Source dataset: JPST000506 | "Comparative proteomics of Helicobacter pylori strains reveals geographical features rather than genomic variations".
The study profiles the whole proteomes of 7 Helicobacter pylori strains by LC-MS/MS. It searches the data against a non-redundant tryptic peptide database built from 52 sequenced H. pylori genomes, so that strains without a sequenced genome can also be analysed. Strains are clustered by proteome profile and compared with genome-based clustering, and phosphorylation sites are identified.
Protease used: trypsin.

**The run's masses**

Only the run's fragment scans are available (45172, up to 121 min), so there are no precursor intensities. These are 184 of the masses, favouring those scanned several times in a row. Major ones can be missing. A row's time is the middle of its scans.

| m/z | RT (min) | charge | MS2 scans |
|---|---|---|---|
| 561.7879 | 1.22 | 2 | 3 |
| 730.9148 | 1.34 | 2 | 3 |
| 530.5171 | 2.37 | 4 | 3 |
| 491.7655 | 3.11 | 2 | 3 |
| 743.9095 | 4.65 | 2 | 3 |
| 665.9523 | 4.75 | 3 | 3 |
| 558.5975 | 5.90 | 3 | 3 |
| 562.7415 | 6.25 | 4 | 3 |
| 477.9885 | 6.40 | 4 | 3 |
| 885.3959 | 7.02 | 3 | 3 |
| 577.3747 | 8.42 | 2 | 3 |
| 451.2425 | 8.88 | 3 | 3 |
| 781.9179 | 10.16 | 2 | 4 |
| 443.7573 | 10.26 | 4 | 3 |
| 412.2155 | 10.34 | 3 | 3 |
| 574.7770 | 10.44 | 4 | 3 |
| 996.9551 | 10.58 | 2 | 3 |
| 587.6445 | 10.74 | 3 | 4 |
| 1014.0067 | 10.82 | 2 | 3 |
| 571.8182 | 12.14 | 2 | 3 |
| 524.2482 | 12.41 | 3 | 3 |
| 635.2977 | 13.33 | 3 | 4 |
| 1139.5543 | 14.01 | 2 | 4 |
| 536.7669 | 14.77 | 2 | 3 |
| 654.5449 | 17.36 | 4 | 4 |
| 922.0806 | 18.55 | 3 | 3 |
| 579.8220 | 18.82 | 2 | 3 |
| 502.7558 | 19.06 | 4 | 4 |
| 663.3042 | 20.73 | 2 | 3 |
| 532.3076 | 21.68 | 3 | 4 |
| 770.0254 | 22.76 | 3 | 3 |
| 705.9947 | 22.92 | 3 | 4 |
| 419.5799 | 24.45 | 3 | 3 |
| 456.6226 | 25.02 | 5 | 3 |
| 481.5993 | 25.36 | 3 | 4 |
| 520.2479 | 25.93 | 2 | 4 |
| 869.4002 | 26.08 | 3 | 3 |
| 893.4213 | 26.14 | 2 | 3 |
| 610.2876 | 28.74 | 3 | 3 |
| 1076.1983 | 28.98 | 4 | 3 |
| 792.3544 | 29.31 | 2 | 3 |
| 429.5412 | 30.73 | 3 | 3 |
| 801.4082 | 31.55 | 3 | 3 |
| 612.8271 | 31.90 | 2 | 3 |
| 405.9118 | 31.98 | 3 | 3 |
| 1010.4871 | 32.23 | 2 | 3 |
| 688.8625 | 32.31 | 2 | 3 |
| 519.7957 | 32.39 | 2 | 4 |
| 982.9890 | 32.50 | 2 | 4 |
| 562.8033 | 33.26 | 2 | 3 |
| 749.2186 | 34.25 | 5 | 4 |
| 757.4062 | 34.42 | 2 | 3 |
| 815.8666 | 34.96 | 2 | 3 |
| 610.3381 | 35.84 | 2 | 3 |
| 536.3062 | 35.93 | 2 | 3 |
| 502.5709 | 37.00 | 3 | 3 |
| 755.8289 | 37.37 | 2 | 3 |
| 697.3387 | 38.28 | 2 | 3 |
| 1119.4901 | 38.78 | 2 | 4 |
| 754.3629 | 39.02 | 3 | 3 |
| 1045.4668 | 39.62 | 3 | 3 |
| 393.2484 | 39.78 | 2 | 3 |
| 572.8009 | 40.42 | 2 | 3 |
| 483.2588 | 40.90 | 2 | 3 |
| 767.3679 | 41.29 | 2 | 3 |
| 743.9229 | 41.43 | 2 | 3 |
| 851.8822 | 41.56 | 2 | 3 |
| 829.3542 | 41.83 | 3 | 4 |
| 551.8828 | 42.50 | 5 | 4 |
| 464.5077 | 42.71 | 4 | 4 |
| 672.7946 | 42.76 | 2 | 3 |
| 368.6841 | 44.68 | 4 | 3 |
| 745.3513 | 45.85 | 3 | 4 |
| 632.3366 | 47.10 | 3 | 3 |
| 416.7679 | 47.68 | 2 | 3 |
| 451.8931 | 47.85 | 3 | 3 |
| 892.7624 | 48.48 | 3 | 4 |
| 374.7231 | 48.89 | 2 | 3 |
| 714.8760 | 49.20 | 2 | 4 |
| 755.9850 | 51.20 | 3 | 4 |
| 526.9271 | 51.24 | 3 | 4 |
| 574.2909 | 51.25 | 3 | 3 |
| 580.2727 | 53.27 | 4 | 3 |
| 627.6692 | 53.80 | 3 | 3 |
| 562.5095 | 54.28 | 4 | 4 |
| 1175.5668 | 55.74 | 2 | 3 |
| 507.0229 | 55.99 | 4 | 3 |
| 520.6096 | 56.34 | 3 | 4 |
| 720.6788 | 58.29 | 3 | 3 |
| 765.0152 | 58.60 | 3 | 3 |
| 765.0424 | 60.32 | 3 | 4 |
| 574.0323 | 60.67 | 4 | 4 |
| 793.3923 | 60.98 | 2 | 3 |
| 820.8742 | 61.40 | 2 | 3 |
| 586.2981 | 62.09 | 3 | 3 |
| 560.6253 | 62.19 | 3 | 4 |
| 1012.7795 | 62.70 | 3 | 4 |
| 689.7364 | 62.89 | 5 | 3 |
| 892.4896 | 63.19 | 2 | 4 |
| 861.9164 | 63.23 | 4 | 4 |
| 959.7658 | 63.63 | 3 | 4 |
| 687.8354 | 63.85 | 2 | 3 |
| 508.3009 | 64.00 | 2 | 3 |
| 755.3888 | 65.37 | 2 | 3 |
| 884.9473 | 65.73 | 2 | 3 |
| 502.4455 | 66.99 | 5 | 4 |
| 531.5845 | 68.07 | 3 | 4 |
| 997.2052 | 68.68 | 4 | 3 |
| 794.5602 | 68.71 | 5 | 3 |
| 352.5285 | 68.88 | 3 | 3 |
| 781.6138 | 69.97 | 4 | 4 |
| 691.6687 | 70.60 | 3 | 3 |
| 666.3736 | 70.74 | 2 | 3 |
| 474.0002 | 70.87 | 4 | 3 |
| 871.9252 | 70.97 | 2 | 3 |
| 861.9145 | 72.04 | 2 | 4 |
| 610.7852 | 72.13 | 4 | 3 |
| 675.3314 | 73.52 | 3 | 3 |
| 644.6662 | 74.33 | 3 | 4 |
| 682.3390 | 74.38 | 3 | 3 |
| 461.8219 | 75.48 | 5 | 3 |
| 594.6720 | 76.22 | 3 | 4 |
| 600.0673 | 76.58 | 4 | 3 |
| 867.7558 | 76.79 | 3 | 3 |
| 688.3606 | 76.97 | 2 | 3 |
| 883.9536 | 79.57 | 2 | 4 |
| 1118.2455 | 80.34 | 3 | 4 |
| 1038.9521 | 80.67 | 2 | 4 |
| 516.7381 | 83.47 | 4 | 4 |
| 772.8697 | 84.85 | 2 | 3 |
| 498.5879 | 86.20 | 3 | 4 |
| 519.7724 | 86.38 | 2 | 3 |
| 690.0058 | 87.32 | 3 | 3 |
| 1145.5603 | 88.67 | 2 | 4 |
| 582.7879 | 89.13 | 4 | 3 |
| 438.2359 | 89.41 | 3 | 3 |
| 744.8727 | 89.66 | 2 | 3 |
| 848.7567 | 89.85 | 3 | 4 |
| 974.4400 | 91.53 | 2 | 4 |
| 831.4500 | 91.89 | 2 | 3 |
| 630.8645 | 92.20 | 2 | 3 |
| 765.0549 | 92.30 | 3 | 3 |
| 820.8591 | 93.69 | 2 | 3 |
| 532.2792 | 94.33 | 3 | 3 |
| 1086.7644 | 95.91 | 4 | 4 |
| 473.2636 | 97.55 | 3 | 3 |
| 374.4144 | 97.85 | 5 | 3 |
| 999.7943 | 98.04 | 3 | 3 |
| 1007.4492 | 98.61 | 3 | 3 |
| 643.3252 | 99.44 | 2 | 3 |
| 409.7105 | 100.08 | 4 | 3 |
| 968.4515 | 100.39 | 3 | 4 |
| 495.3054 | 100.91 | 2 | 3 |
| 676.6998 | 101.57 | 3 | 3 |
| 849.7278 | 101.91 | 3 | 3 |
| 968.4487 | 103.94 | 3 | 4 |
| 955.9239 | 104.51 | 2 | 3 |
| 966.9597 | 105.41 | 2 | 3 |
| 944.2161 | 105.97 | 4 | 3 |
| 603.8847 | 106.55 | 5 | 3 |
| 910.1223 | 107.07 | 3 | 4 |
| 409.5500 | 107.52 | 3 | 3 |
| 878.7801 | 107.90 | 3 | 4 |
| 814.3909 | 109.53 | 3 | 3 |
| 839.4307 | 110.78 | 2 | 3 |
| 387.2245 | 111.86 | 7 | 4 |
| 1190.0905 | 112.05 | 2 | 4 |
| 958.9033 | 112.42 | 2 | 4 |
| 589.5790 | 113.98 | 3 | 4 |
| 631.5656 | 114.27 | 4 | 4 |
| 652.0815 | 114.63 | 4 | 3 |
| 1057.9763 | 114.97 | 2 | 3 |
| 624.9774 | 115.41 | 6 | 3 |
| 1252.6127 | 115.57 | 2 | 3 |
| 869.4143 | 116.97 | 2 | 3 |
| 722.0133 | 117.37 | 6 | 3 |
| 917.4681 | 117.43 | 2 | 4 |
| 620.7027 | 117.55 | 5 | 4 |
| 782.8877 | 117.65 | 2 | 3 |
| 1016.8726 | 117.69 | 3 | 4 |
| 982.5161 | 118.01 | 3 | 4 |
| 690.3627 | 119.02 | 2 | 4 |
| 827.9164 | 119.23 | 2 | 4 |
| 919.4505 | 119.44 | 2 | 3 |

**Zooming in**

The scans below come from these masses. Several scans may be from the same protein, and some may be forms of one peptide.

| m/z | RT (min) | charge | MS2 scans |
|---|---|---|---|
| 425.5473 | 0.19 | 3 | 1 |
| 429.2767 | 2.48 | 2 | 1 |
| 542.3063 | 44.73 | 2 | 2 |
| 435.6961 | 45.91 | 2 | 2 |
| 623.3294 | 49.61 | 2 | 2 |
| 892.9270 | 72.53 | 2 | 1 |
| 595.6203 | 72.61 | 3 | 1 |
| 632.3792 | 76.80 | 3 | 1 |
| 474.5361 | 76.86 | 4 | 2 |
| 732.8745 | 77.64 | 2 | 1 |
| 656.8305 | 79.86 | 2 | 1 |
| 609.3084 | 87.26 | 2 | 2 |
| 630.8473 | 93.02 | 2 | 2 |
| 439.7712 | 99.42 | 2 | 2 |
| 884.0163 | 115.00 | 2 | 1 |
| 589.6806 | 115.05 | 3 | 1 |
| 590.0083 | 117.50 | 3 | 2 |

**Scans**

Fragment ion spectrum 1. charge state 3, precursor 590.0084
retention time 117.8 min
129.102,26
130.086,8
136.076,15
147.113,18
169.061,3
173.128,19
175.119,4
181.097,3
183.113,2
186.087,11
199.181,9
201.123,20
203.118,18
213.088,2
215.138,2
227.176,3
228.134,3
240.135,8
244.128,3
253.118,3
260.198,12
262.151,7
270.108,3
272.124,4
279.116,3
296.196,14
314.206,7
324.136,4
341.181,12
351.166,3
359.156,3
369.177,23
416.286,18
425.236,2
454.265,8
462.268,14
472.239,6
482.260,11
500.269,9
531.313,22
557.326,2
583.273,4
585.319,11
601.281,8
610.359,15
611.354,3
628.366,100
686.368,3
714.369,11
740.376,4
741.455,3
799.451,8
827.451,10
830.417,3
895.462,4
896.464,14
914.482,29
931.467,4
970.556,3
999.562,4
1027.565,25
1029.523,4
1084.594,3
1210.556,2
Proposed peptide: LSILEKDDILPN(deam)GVIK (confident, 99%)
From: Bifunctional DNA-directed RNA polymerase subunit beta-beta' (rpoBC, O25806)
Annotation:
mz,ion
129.102,y1-H2O
130.086,y1-NH3
147.113,y1
173.128,a2
183.113,b2-H2O
199.181,internal IL-CO
201.123,b2
213.088,internal PN(deam)
227.176,internal IL
244.128,internal KD
260.198,y2
270.108,internal PN(deam)G
272.124,internal N(deam)GV
296.196,b3-H2O
314.206,b3
359.156,internal KDD
369.177,internal PN(deam)GV
416.286,y4
472.239,internal KDDI
482.260,internal PN(deam)GVI
531.313,y5
628.366,y6
741.455,y7
799.451,b7
896.464,b8-H2O
914.482,b8
1027.565,b9
1084.594,y10

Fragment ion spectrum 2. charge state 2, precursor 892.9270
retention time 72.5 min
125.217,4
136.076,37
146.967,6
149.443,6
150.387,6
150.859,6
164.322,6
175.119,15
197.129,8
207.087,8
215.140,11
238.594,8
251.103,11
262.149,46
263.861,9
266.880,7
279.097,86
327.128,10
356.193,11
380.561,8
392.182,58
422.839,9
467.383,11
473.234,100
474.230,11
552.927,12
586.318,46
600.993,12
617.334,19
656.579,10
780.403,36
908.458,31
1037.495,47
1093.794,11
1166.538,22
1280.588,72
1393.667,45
Proposed peptide: YDILNEEQYQNISR (confident, 99%)
From: Bifunctional DNA-directed RNA polymerase subunit beta-beta' (rpoBC, O25806)
Annotation:
mz,ion
136.076,imm(Y)
175.119,y1
251.103,a2
262.149,y2
279.097,b2
356.193,internal QNI
392.182,b3
617.334,y5
780.403,y6
908.458,y7
1037.495,y8
1166.538,y9
1280.588,y10
1393.667,y11

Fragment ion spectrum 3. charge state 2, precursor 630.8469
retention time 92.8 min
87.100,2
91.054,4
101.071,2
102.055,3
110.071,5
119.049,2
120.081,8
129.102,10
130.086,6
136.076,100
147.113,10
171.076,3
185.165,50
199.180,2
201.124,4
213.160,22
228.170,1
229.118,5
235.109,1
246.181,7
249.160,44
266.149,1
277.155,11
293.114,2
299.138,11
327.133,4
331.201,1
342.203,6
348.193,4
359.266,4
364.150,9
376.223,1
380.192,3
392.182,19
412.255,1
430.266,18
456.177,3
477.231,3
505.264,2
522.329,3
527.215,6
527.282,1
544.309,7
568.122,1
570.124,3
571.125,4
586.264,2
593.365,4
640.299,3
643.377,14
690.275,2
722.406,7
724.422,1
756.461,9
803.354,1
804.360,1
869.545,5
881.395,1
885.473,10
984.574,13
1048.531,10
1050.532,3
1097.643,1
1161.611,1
Proposed peptide: VLYYEAYIVK (confident, 99%)
From: Bifunctional DNA-directed RNA polymerase subunit beta-beta' (rpoBC, O25806)
Annotation:
mz,ion
102.055,imm(E)
129.102,y1-H2O
130.086,y1-NH3
136.076,imm(Y)
147.113,y1
185.165,a2
213.160,b2
228.170,y2-H2O
235.109,internal AY
246.181,y2
293.114,internal YE
299.138,internal YY-CO
327.133,internal YY
348.193,internal AYI
359.266,y3
364.150,internal YEA
376.223,b3
456.177,internal YYE
477.231,internal EAYI
522.329,y4
527.215,internal YYEA
593.365,y5
722.406,y6
885.473,y7
1048.531,y8
1161.611,y9
Probably co-isolated: YLDLIVNPSVK, 2+, precursor 630.86. Ions: b2 277.155, b3 392.182, y4 430.266, b4 505.264, y5 544.309, y6 643.377, y7 756.461, y8 869.545, y9 984.574

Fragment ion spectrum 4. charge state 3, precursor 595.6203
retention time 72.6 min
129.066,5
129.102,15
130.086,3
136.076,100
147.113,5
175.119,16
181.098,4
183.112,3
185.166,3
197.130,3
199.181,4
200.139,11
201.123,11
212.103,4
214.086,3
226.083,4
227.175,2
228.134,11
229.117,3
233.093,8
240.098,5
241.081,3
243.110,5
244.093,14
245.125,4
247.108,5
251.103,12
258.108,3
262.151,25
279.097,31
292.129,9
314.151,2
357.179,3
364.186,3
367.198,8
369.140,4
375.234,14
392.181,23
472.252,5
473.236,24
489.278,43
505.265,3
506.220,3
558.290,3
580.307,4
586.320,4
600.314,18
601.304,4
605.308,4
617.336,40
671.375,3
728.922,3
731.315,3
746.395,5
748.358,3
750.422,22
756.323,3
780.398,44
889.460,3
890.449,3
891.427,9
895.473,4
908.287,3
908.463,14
The same neutral mass as scan 2, at another charge and at about the same time. Shared peaks include scan 2's b2, b3, y1, y2, y5, y6 and y7.
Proposed peptide: YDILNEEQYQNISR (confident, 99%)
From: Bifunctional DNA-directed RNA polymerase subunit beta-beta' (rpoBC, O25806)
Annotation:
mz,ion
136.076,imm(Y)
175.119,y1
183.112,internal IS-H2O
199.181,internal IL-CO
200.139,internal LN-CO
201.123,internal IS
226.083,internal NE-H2O
227.175,internal IL
228.134,internal LN
229.117,internal DI
240.098,internal EQ-H2O
243.110,internal QN
244.093,internal NE
245.125,y2-NH3
251.103,a2
258.108,internal EQ
262.151,y2
279.097,b2
292.129,internal QY
357.179,internal LNE
364.186,a3
375.234,y3
392.181,b3
472.252,y4-NH3
489.278,y4
505.265,b4
600.314,y5-NH3
617.336,y5
748.358,b6
780.398,y6
890.449,y7-H2O
891.427,y7-NH3
908.463,y7

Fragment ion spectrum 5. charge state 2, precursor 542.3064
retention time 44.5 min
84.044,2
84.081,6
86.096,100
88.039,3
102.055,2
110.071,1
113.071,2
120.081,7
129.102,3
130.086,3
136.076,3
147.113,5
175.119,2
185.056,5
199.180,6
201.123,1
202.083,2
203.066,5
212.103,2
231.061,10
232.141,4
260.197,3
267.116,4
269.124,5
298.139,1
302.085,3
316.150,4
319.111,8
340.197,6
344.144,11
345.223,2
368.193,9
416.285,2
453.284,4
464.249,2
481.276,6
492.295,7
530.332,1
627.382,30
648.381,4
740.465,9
Relative to scan 1, this peptide measures about 684.41 Da lighter. Recurring here: scan 1's y1, y2 and y4.
Proposed peptide: DDILPNGVIK (confident, 99%)
From: Bifunctional DNA-directed RNA polymerase subunit beta-beta' (rpoBC, O25806)
Annotation:
mz,ion
84.081,imm(K-NH3)
86.096,imm(L/I)
88.039,a1
129.102,y1-H2O
130.086,y1-NH3
147.113,y1
203.066,a2
212.103,internal PN
231.061,b2
260.197,y2
269.124,internal PNG
316.150,a3
344.144,b3
368.193,internal PNGV
416.285,y4
481.276,internal PNGVI
530.332,y5
627.382,y6
740.465,y7

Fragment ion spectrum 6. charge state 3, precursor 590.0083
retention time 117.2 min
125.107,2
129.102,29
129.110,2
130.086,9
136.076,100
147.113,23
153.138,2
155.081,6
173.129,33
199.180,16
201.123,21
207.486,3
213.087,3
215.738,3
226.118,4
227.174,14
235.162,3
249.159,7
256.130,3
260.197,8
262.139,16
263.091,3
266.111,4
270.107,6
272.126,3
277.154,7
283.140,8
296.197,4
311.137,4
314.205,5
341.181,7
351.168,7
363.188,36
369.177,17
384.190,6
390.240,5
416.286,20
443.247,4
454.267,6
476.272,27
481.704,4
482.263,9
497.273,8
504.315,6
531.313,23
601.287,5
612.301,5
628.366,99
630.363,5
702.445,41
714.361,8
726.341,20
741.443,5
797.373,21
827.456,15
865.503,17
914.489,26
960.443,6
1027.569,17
The same precursor as scan 1. Recurring here: scan 1's b8, b9, y1, y2, y4, y5, y6 and y7.
Proposed peptide: LSILEKDDILPN(deam)GVIK (confident, 99%)
From: Bifunctional DNA-directed RNA polymerase subunit beta-beta' (rpoBC, O25806)
Annotation:
mz,ion
129.102,y1-H2O
130.086,y1-NH3
147.113,y1
173.129,a2
201.123,b2
260.197,y2
270.107,internal PN(deam)G
272.126,internal N(deam)GV
296.197,b3-H2O
314.205,b3
369.177,internal PN(deam)GV
416.286,y4
443.247,internal SILE
482.263,internal PN(deam)GVI
531.313,y5
628.366,y6
741.443,y7
914.489,b8
1027.569,b9

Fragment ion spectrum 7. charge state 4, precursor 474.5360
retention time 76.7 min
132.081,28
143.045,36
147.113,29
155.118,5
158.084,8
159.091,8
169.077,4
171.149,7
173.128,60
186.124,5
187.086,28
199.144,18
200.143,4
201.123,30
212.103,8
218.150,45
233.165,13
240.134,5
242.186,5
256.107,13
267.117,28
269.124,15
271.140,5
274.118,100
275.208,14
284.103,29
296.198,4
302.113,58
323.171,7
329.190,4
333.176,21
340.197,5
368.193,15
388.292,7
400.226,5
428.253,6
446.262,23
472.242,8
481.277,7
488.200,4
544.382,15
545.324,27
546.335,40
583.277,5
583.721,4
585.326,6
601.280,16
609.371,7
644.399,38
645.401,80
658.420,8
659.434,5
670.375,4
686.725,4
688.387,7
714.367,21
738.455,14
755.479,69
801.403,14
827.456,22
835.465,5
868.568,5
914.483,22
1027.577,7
Compared with scan 1, the neutral mass is about 127.11 Da heavier. The peaks in common include scan 1's b2, b8 and y1. Shifted by that mass: that scan's y5 to 658.420 (y6 here), y6 to 755.479 (y7 here), y7 to 868.568 (y8 here).
Proposed peptide: LSILEKDDILPNGVIKK (confident, 99%)
From: Bifunctional DNA-directed RNA polymerase subunit beta-beta' (rpoBC, O25806)
Annotation:
mz,ion
147.113,y1
173.128,a2
201.123,b2
269.124,internal PNG
271.140,internal NGV
275.208,y2
296.198,b3-H2O
368.193,internal PNGV
388.292,y3
446.262,y16⁴⁺
472.242,internal KDDI
481.277,internal PNGVI
488.200,internal EKDD
544.382,y5
609.371,internal PNGVIK
658.420,y6
738.455,y7-NH3
755.479,y7
868.568,y8
914.483,b8

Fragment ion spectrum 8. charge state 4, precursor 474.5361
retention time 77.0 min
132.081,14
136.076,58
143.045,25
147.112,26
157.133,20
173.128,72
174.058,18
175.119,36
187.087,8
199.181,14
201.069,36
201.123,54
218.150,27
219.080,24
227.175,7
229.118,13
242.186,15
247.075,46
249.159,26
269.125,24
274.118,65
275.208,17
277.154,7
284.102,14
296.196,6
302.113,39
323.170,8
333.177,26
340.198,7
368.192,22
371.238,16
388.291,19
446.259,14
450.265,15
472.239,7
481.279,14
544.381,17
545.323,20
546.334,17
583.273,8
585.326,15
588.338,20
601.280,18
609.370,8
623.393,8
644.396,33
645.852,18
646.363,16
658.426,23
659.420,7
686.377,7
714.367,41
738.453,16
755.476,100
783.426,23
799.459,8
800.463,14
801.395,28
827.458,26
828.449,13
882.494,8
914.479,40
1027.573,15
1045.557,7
Same precursor as scan 7 and at about the same time. The peaks in common include scan 7's b2, b8, y1, y2, y3, y5, y6 and y7.
Proposed peptide: LSILEKDDILPNGVIKK (confident, 99%)
From: Bifunctional DNA-directed RNA polymerase subunit beta-beta' (rpoBC, O25806)
Annotation:
mz,ion
147.112,y1
173.128,a2
201.123,b2
269.125,internal PNG
275.208,y2
296.196,b3-H2O
368.192,internal PNGV
388.291,y3
472.239,internal KDDI
481.279,internal PNGVI
544.381,y5
609.370,internal PNGVIK
658.426,y6
738.453,y7-NH3
755.476,y7
799.459,b7
914.479,b8
1027.573,b9

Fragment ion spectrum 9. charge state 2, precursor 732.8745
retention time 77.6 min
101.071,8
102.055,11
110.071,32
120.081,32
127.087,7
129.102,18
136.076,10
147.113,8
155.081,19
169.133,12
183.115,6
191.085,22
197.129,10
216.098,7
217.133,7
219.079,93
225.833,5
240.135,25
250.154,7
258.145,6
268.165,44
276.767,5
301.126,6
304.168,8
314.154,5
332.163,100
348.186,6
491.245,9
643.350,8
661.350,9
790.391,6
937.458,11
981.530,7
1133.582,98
Proposed peptide: M(ox)AIPVFEGISQEK (confident, 99%)
From: Bifunctional DNA-directed RNA polymerase subunit beta-beta' (rpoBC, O25806)
Annotation:
mz,ion
101.071,imm(Q)
102.055,imm(E)
120.081,imm(F)
129.102,y1-H2O
147.113,y1
155.081,b2-CH4SO
169.133,internal PV-CO
191.085,a2
197.129,internal PV
216.098,internal SQ
219.079,b2
258.145,y2-H2O
268.165,b3-CH4SO
304.168,a3
314.154,b3-H2O
332.163,b3
491.245,y4
661.350,y6
790.391,y7
937.458,y8
1133.582,y10

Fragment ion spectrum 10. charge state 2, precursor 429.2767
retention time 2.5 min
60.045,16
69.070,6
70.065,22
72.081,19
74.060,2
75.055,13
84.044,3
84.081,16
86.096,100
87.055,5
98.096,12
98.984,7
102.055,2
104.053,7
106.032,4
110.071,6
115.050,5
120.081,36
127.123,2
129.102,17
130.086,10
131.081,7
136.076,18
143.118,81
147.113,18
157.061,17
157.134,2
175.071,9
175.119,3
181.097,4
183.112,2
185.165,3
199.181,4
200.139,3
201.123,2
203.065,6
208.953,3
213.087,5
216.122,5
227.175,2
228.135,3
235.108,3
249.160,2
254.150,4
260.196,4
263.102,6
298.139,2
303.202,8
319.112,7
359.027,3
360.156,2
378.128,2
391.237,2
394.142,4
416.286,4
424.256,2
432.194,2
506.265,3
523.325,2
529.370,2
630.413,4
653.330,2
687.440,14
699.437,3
Proposed peptide: (cam)-IGTLLGVK (leaning, 75%)
From: Bifunctional DNA-directed RNA polymerase subunit beta-beta' (rpoBC, O25806), if the peptide is right
Annotation:
mz,ion
72.081,imm(V)
74.060,imm(T)
84.081,imm(K-NH3)
86.096,imm(L/I)
129.102,y1-H2O
130.086,y1-NH3
143.118,a1
147.113,y1
199.181,internal LL-CO
200.139,a2
227.175,internal LL
228.135,b2
303.202,y3
416.286,y4
424.256,b4-H2O
529.370,y5
630.413,y6
687.440,y7

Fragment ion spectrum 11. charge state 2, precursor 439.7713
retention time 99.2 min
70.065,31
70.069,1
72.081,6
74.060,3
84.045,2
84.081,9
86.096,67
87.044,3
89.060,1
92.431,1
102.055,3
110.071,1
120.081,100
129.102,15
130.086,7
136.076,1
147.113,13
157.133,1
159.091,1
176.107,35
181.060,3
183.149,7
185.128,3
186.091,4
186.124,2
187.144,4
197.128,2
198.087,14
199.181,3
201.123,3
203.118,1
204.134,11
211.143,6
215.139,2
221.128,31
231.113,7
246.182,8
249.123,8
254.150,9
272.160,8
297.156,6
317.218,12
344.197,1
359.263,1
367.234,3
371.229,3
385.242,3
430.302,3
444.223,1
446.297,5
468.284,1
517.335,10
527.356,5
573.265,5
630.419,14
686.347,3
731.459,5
Proposed peptide: FTLASLVK (confident, 99%)
From: Bifunctional DNA-directed RNA polymerase subunit beta-beta' (rpoBC, O25806)
Annotation:
mz,ion
72.081,imm(V)
74.060,imm(T)
84.081,imm(K-NH3)
86.096,imm(L/I)
120.081,imm(F)
129.102,y1-H2O
130.086,y1-NH3
147.113,y1
157.133,internal LA-CO
185.128,internal LA
201.123,internal SL
215.139,y4-NH3²⁺
221.128,a2
231.113,b2-H2O
246.182,y2
249.123,b2
254.150,internal LAS-H2O
272.160,internal LAS
344.197,b3-H2O
359.263,y3
371.229,internal ASLV
385.242,internal LASL
446.297,y4
517.335,y5
630.419,y6

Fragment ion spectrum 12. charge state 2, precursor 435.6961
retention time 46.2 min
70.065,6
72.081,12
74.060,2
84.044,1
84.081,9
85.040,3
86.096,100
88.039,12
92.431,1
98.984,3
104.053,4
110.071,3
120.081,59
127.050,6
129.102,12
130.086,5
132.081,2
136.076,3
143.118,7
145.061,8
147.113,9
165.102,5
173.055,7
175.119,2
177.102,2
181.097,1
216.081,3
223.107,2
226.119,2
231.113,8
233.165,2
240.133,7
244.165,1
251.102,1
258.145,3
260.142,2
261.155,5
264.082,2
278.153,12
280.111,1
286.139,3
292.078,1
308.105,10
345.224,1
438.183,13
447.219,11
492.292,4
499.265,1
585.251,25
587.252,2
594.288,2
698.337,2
Proposed peptide: DGLFC(cam)MK (confident, 99%)
From: Bifunctional DNA-directed RNA polymerase subunit beta-beta' (rpoBC, O25806)
Annotation:
mz,ion
84.081,imm(K-NH3)
86.096,imm(L/I)
88.039,a1
104.053,imm(M)
120.081,imm(F)
129.102,y1-H2O
130.086,y1-NH3
145.061,a2
147.113,y1
173.055,b2
258.145,a3
260.142,y2-H2O
264.082,internal C(cam)M-CO
278.153,y2
280.111,internal FC(cam)-CO
286.139,b3
292.078,internal C(cam)M
308.105,internal FC(cam)
438.183,y3
585.251,y4
698.337,y5

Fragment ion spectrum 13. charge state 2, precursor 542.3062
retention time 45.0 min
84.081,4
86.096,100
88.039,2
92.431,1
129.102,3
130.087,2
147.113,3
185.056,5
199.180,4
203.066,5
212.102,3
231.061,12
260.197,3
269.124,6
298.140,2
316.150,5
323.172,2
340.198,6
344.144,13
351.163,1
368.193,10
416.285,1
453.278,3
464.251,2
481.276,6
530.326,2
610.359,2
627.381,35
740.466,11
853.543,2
The same precursor as scan 5. Shared peaks include scan 5's b2, b3, y1, y2, y4, y5, y6 and y7.
Proposed peptide: DDILPNGVIK (confident, 99%)
From: Bifunctional DNA-directed RNA polymerase subunit beta-beta' (rpoBC, O25806)
Annotation:
mz,ion
84.081,imm(K-NH3)
86.096,imm(L/I)
88.039,a1
129.102,y1-H2O
130.087,y1-NH3
147.113,y1
203.066,a2
212.102,internal PN
231.061,b2
260.197,y2
269.124,internal PNG
316.150,a3
344.144,b3
368.193,internal PNGV
416.285,y4
481.276,internal PNGVI
530.326,y5
610.359,y6-NH3
627.381,y6
740.466,y7
853.543,y8

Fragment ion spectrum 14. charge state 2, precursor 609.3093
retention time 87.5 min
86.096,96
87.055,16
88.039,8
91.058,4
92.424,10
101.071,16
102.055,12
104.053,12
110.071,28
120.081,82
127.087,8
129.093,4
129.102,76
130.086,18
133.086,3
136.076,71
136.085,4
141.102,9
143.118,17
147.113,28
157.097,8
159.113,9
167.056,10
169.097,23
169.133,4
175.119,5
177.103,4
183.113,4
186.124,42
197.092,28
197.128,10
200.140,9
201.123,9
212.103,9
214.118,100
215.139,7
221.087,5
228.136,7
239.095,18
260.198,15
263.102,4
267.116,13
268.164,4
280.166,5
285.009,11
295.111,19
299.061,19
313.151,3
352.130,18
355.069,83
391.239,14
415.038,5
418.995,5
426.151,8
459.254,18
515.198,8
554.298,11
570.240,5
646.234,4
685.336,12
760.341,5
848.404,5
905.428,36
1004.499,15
Proposed peptide: VNVGYMYMIK (confident, 99%)
From: Bifunctional DNA-directed RNA polymerase subunit beta-beta' (rpoBC, O25806)
Annotation:
mz,ion
86.096,imm(L/I)
87.055,imm(N)
104.053,imm(M)
129.102,y1-H2O
130.086,y1-NH3
136.076,imm(Y)
147.113,y1
157.097,internal VG
186.124,a2
197.092,b2-NH3
214.118,b2
260.198,y2
267.116,internal YM-CO
295.111,internal YM
352.130,internal GYM
391.239,y3
426.151,internal MYM
515.198,internal GYMY
554.298,y4
685.336,y5
848.404,y6
905.428,y7
1004.499,y8

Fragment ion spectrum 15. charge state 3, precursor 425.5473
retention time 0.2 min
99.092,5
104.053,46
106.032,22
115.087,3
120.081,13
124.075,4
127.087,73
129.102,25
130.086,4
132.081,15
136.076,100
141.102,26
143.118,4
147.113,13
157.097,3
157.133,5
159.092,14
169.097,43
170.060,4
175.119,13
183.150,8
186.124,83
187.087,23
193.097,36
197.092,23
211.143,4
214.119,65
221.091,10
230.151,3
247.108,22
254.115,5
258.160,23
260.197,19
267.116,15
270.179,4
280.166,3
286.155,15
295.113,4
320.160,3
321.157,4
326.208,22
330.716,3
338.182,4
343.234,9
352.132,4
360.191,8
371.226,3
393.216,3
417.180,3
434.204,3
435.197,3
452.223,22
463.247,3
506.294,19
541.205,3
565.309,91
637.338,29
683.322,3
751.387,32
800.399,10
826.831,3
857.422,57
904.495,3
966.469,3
Proposed peptide: unidentified

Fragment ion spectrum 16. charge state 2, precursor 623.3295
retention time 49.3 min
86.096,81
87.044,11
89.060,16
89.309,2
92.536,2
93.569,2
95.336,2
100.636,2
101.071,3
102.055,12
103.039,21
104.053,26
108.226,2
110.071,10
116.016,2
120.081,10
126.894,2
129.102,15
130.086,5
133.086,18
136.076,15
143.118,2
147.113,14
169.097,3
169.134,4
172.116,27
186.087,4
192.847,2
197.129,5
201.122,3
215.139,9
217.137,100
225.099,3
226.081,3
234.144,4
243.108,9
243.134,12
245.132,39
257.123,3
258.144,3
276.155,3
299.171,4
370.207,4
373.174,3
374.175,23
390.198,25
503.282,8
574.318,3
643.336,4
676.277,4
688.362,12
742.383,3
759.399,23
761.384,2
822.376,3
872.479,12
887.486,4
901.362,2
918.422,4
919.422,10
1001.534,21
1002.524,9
Proposed peptide: MLEIANAINEK (confident, 99%)
From: Bifunctional DNA-directed RNA polymerase subunit beta-beta' (rpoBC, O25806)
Annotation:
mz,ion
86.096,imm(L/I)
102.055,imm(E)
104.053,imm(M)
129.102,y1-H2O
130.086,y1-NH3
147.113,y1
186.087,internal AN
215.139,internal LE-CO
217.137,a2
243.134,internal LE
245.132,b2
257.123,internal ANA
258.144,y2-H2O
276.155,y2
299.171,internal IAN
370.207,internal IANA
373.174,y3-NH3
374.175,b3
390.198,y3
503.282,y4
574.318,y5
688.362,y6
759.399,y7
872.479,y8
1001.534,y9

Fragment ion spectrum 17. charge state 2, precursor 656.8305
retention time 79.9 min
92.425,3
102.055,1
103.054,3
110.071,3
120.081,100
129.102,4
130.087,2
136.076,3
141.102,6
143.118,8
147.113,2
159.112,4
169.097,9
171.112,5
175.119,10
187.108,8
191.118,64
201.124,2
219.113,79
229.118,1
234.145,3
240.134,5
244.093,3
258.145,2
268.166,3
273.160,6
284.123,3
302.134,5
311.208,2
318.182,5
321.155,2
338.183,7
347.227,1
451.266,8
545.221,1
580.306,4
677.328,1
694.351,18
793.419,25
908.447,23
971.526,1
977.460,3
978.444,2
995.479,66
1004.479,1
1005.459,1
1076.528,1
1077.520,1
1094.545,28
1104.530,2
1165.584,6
Proposed peptide: FAVSDVNELYR (confident, 99%)
From: Bifunctional DNA-directed RNA polymerase subunit beta-beta' (rpoBC, O25806)
Annotation:
mz,ion
102.055,imm(E)
120.081,imm(F)
136.076,imm(Y)
143.118,internal AV-CO
159.112,internal VS-CO
169.097,internal VS-H2O
171.112,internal AV
175.119,y1
187.108,internal VS
191.118,a2
219.113,b2
240.134,internal AVS-H2O
244.093,internal NE
258.145,internal AVS
284.123,internal VSD-H2O
302.134,internal VSD
318.182,b3
321.155,y2-NH3
338.183,y2
451.266,y3
580.306,y4
677.328,y5-NH3
694.351,y5
793.419,y6
908.447,y7
977.460,y8-H2O
978.444,y8-NH3
995.479,y8
1076.528,y9-H2O
1077.520,y9-NH3
1094.545,y9
1165.584,y10

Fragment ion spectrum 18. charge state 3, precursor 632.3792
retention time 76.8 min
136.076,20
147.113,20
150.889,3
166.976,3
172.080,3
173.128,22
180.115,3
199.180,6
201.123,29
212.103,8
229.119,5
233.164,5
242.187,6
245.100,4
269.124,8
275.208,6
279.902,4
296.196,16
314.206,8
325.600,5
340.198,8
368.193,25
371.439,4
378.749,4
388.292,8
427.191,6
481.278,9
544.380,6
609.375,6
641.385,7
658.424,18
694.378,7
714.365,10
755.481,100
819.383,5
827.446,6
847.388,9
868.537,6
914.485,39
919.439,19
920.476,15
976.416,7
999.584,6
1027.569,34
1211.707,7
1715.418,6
The same neutral mass as scan 8, in a different charge state and at about the same time. Shared peaks include that scan's b8, b9, y1, y2, y3, y5, y6 and y7.
Proposed peptide: LSILEKDDILPNGVIKK (confident, 99%)
From: Bifunctional DNA-directed RNA polymerase subunit beta-beta' (rpoBC, O25806)
Annotation:
mz,ion
147.113,y1
173.128,a2
201.123,b2
212.103,internal PN
229.119,internal DI
242.187,internal IK
269.124,internal PNG
275.208,y2
296.196,b3-H2O
314.206,b3
368.193,internal PNGV
388.292,y3
481.278,internal PNGVI
544.380,y5
609.375,internal PNGVIK
658.424,y6
755.481,y7
914.485,b8
1027.569,b9
1211.707,y11

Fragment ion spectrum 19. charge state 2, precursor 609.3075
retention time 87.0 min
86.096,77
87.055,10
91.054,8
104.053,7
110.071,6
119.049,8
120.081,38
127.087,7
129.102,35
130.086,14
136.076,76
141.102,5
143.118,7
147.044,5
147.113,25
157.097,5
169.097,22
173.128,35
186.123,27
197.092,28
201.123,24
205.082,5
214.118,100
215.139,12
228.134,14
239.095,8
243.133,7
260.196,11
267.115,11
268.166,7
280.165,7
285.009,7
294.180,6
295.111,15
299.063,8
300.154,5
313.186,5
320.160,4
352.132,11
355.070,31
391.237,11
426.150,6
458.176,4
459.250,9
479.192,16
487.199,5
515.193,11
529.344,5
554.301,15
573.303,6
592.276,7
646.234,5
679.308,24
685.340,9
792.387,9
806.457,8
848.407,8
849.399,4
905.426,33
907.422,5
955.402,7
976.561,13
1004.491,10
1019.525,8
Same precursor as scan 14. The peaks in common include scan 14's y1, y2, y3, y4, y5, y6, y7 and y8.
Proposed peptide: VNVGYMYMIK (confident, 99%)
From: Bifunctional DNA-directed RNA polymerase subunit beta-beta' (rpoBC, O25806)
Annotation:
mz,ion
86.096,imm(L/I)
87.055,imm(N)
104.053,imm(M)
129.102,y1-H2O
130.086,y1-NH3
136.076,imm(Y)
147.113,y1
157.097,internal VG
186.123,a2
197.092,b2-NH3
214.118,b2
260.196,y2
267.115,internal YM-CO
295.111,internal YM
313.186,b3
320.160,internal VGY
352.132,internal GYM
391.237,y3
426.150,internal MYM
458.176,internal YMY
515.193,internal GYMY
554.301,y4
685.340,y5
848.407,y6
905.426,y7
1004.491,y8
Probably co-isolated: LEGLNYQILR, 2+, precursor 609.85. Ions: b2 243.133, b3 300.154, y4 529.344, y6 806.457, y8 976.561

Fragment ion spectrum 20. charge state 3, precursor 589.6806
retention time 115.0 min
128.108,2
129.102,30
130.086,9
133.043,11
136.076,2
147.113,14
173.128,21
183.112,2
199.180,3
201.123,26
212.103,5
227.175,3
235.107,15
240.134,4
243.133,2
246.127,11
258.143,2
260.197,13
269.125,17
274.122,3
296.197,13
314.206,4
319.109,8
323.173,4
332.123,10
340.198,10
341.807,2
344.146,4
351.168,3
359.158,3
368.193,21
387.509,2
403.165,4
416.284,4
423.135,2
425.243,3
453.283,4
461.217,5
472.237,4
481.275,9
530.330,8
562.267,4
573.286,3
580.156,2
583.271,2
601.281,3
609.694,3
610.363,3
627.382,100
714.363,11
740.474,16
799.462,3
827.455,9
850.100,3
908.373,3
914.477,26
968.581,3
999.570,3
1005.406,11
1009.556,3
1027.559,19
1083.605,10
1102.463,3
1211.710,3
Compared with scan 6, this peptide measures about 0.98 Da lighter. Shared peaks include that scan's b2, b3, b8, b9, y1, y2 and y4. Shifted by that mass: scan 6's y5 to 530.330, y6 to 627.382, y7 to 740.474.
Proposed peptide: LSILEKDDILPNGVIK (confident, 99%)
From: Bifunctional DNA-directed RNA polymerase subunit beta-beta' (rpoBC, O25806)
Annotation:
mz,ion
129.102,y1-H2O
130.086,y1-NH3
147.113,y1
173.128,a2
183.112,b2-H2O
199.180,internal IL-CO
201.123,b2
212.103,internal PN
227.175,internal IL
240.134,internal EK-H2O
243.133,internal LE
258.143,internal EK
260.197,y2
269.125,internal PNG
296.197,b3-H2O
314.206,b3
344.146,internal DDI
359.158,internal KDD
368.193,internal PNGV
416.284,y4
472.237,internal KDDI
481.275,internal PNGVI
530.330,y5
610.363,y6-NH3
627.382,y6
740.474,y7
799.462,b7
914.477,b8
968.581,y9
999.570,a9
1009.556,b9-H2O
1027.559,b9
1083.605,y10
1211.710,y11

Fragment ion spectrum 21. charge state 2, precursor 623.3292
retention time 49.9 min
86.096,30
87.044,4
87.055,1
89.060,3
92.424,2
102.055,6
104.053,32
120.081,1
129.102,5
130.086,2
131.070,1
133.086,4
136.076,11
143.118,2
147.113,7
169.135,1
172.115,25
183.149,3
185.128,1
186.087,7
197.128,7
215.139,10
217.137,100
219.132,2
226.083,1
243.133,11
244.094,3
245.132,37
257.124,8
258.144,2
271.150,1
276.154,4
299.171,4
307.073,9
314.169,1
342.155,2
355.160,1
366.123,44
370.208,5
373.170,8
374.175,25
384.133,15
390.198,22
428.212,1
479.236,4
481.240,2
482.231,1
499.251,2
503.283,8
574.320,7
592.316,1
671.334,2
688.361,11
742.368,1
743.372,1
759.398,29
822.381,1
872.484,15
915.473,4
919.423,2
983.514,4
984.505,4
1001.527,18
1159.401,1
Same precursor as scan 16. The peaks in common include scan 16's y2, y3, y4, y5, y6, y7, y8 and y9.
Proposed peptide: MLEIANAINEK (confident, 99%)
From: Bifunctional DNA-directed RNA polymerase subunit beta-beta' (rpoBC, O25806)
Annotation:
mz,ion
86.096,imm(L/I)
87.055,imm(N)
102.055,imm(E)
104.053,imm(M)
129.102,y1-H2O
130.086,y1-NH3
147.113,y1
185.128,internal IA
186.087,internal AN
215.139,internal LE-CO
217.137,a2
226.083,internal NE-H2O
243.133,internal LE
244.094,internal NE
245.132,b2
257.124,internal ANA
258.144,y2-H2O
276.154,y2
299.171,internal IAN
314.169,internal EIA
370.208,internal IANA
373.170,y3-NH3
374.175,b3
390.198,y3
428.212,internal EIAN
503.283,y4
574.320,y5
671.334,y6-NH3
688.361,y6
742.368,y7-NH3
743.372,b7
759.398,y7
872.484,y8
983.514,y9-H2O
984.505,y9-NH3
1001.527,y9

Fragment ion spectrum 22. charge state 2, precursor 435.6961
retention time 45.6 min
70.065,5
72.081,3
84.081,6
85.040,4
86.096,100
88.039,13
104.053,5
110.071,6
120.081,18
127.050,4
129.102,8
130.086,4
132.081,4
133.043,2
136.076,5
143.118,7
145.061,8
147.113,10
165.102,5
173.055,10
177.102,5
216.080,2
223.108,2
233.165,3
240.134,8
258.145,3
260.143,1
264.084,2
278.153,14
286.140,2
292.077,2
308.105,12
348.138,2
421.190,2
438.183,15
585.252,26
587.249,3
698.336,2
The same precursor as scan 12. Shared peaks include that scan's b2, b3, y1, y2, y3, y4 and y5.
Proposed peptide: DGLFC(cam)MK (confident, 99%)
From: Bifunctional DNA-directed RNA polymerase subunit beta-beta' (rpoBC, O25806)
Annotation:
mz,ion
84.081,imm(K-NH3)
86.096,imm(L/I)
88.039,a1
104.053,imm(M)
120.081,imm(F)
129.102,y1-H2O
130.086,y1-NH3
133.043,imm(C(cam))
145.061,a2
147.113,y1
173.055,b2
258.145,a3
260.143,y2-H2O
264.084,internal C(cam)M-CO
278.153,y2
286.140,b3
292.077,internal C(cam)M
308.105,internal FC(cam)
421.190,internal LFC(cam)
438.183,y3
585.252,y4
698.336,y5

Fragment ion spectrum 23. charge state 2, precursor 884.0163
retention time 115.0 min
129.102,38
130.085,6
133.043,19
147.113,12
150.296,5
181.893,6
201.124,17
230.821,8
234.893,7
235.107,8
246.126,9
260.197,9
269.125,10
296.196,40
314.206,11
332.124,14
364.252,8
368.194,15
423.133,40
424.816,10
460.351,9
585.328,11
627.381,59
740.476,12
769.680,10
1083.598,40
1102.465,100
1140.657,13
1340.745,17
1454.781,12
The same neutral mass as scan 20, in a different charge state and at about the same time. The peaks in common include scan 20's b2, b3, y1, y2, y6, y7 and y10.
Proposed peptide: LSILEKDDILPNGVIK (confident, 99%)
From: Bifunctional DNA-directed RNA polymerase subunit beta-beta' (rpoBC, O25806)
Annotation:
mz,ion
129.102,y1-H2O
130.085,y1-NH3
147.113,y1
201.124,b2
260.197,y2
269.125,internal PNG
296.196,b3-H2O
314.206,b3
368.194,internal PNGV
627.381,y6
740.476,y7
1083.598,y10
1140.657,b10
1340.745,y12

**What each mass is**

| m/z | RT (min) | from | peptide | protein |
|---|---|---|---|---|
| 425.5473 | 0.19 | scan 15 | unlabelled | - |
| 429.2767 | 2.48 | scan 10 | (cam)-IGTLLGVK (uncertain) | rpoBC, if the peptide is right |
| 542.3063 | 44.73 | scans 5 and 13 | DDILPNGVIK | rpoBC |
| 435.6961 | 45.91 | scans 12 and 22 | DGLFC(cam)MK | rpoBC |
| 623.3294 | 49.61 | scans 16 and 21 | MLEIANAINEK | rpoBC |
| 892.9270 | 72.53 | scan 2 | YDILNEEQYQNISR | rpoBC |
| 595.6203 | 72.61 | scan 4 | YDILNEEQYQNISR | rpoBC |
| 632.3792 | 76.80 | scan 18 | LSILEKDDILPNGVIKK | rpoBC |
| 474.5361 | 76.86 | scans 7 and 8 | LSILEKDDILPNGVIKK | rpoBC |
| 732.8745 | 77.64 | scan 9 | M(ox)AIPVFEGISQEK | rpoBC |
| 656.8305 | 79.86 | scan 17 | FAVSDVNELYR | rpoBC |
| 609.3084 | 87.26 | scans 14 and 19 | VNVGYMYMIK | rpoBC |
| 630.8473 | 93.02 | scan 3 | VLYYEAYIVK | rpoBC |
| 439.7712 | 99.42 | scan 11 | FTLASLVK | rpoBC |
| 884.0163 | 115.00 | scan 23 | LSILEKDDILPNGVIK | rpoBC |
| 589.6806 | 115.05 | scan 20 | LSILEKDDILPNGVIK | rpoBC |
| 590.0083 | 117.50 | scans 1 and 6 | LSILEKDDILPN(deam)GVIK | rpoBC |

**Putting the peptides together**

- Scans 1, 2, 3, 4, 5, 6, 7, 8, 9, 11, 12, 13, 14, 16, 17, 18, 19, 20, 21, 22 and 23: 11 peptides of Bifunctional DNA-directed RNA polymerase subunit beta-beta' (rpoBC, O25806). These scans cover residues 1022-1029, 1061-1077, 1175-1185, 1214-1226, 1257-1266, 1433-1439, 1518-1527, 1545-1558 and 1649-1659 of its 2890 residues. Scan 10 may belong here too.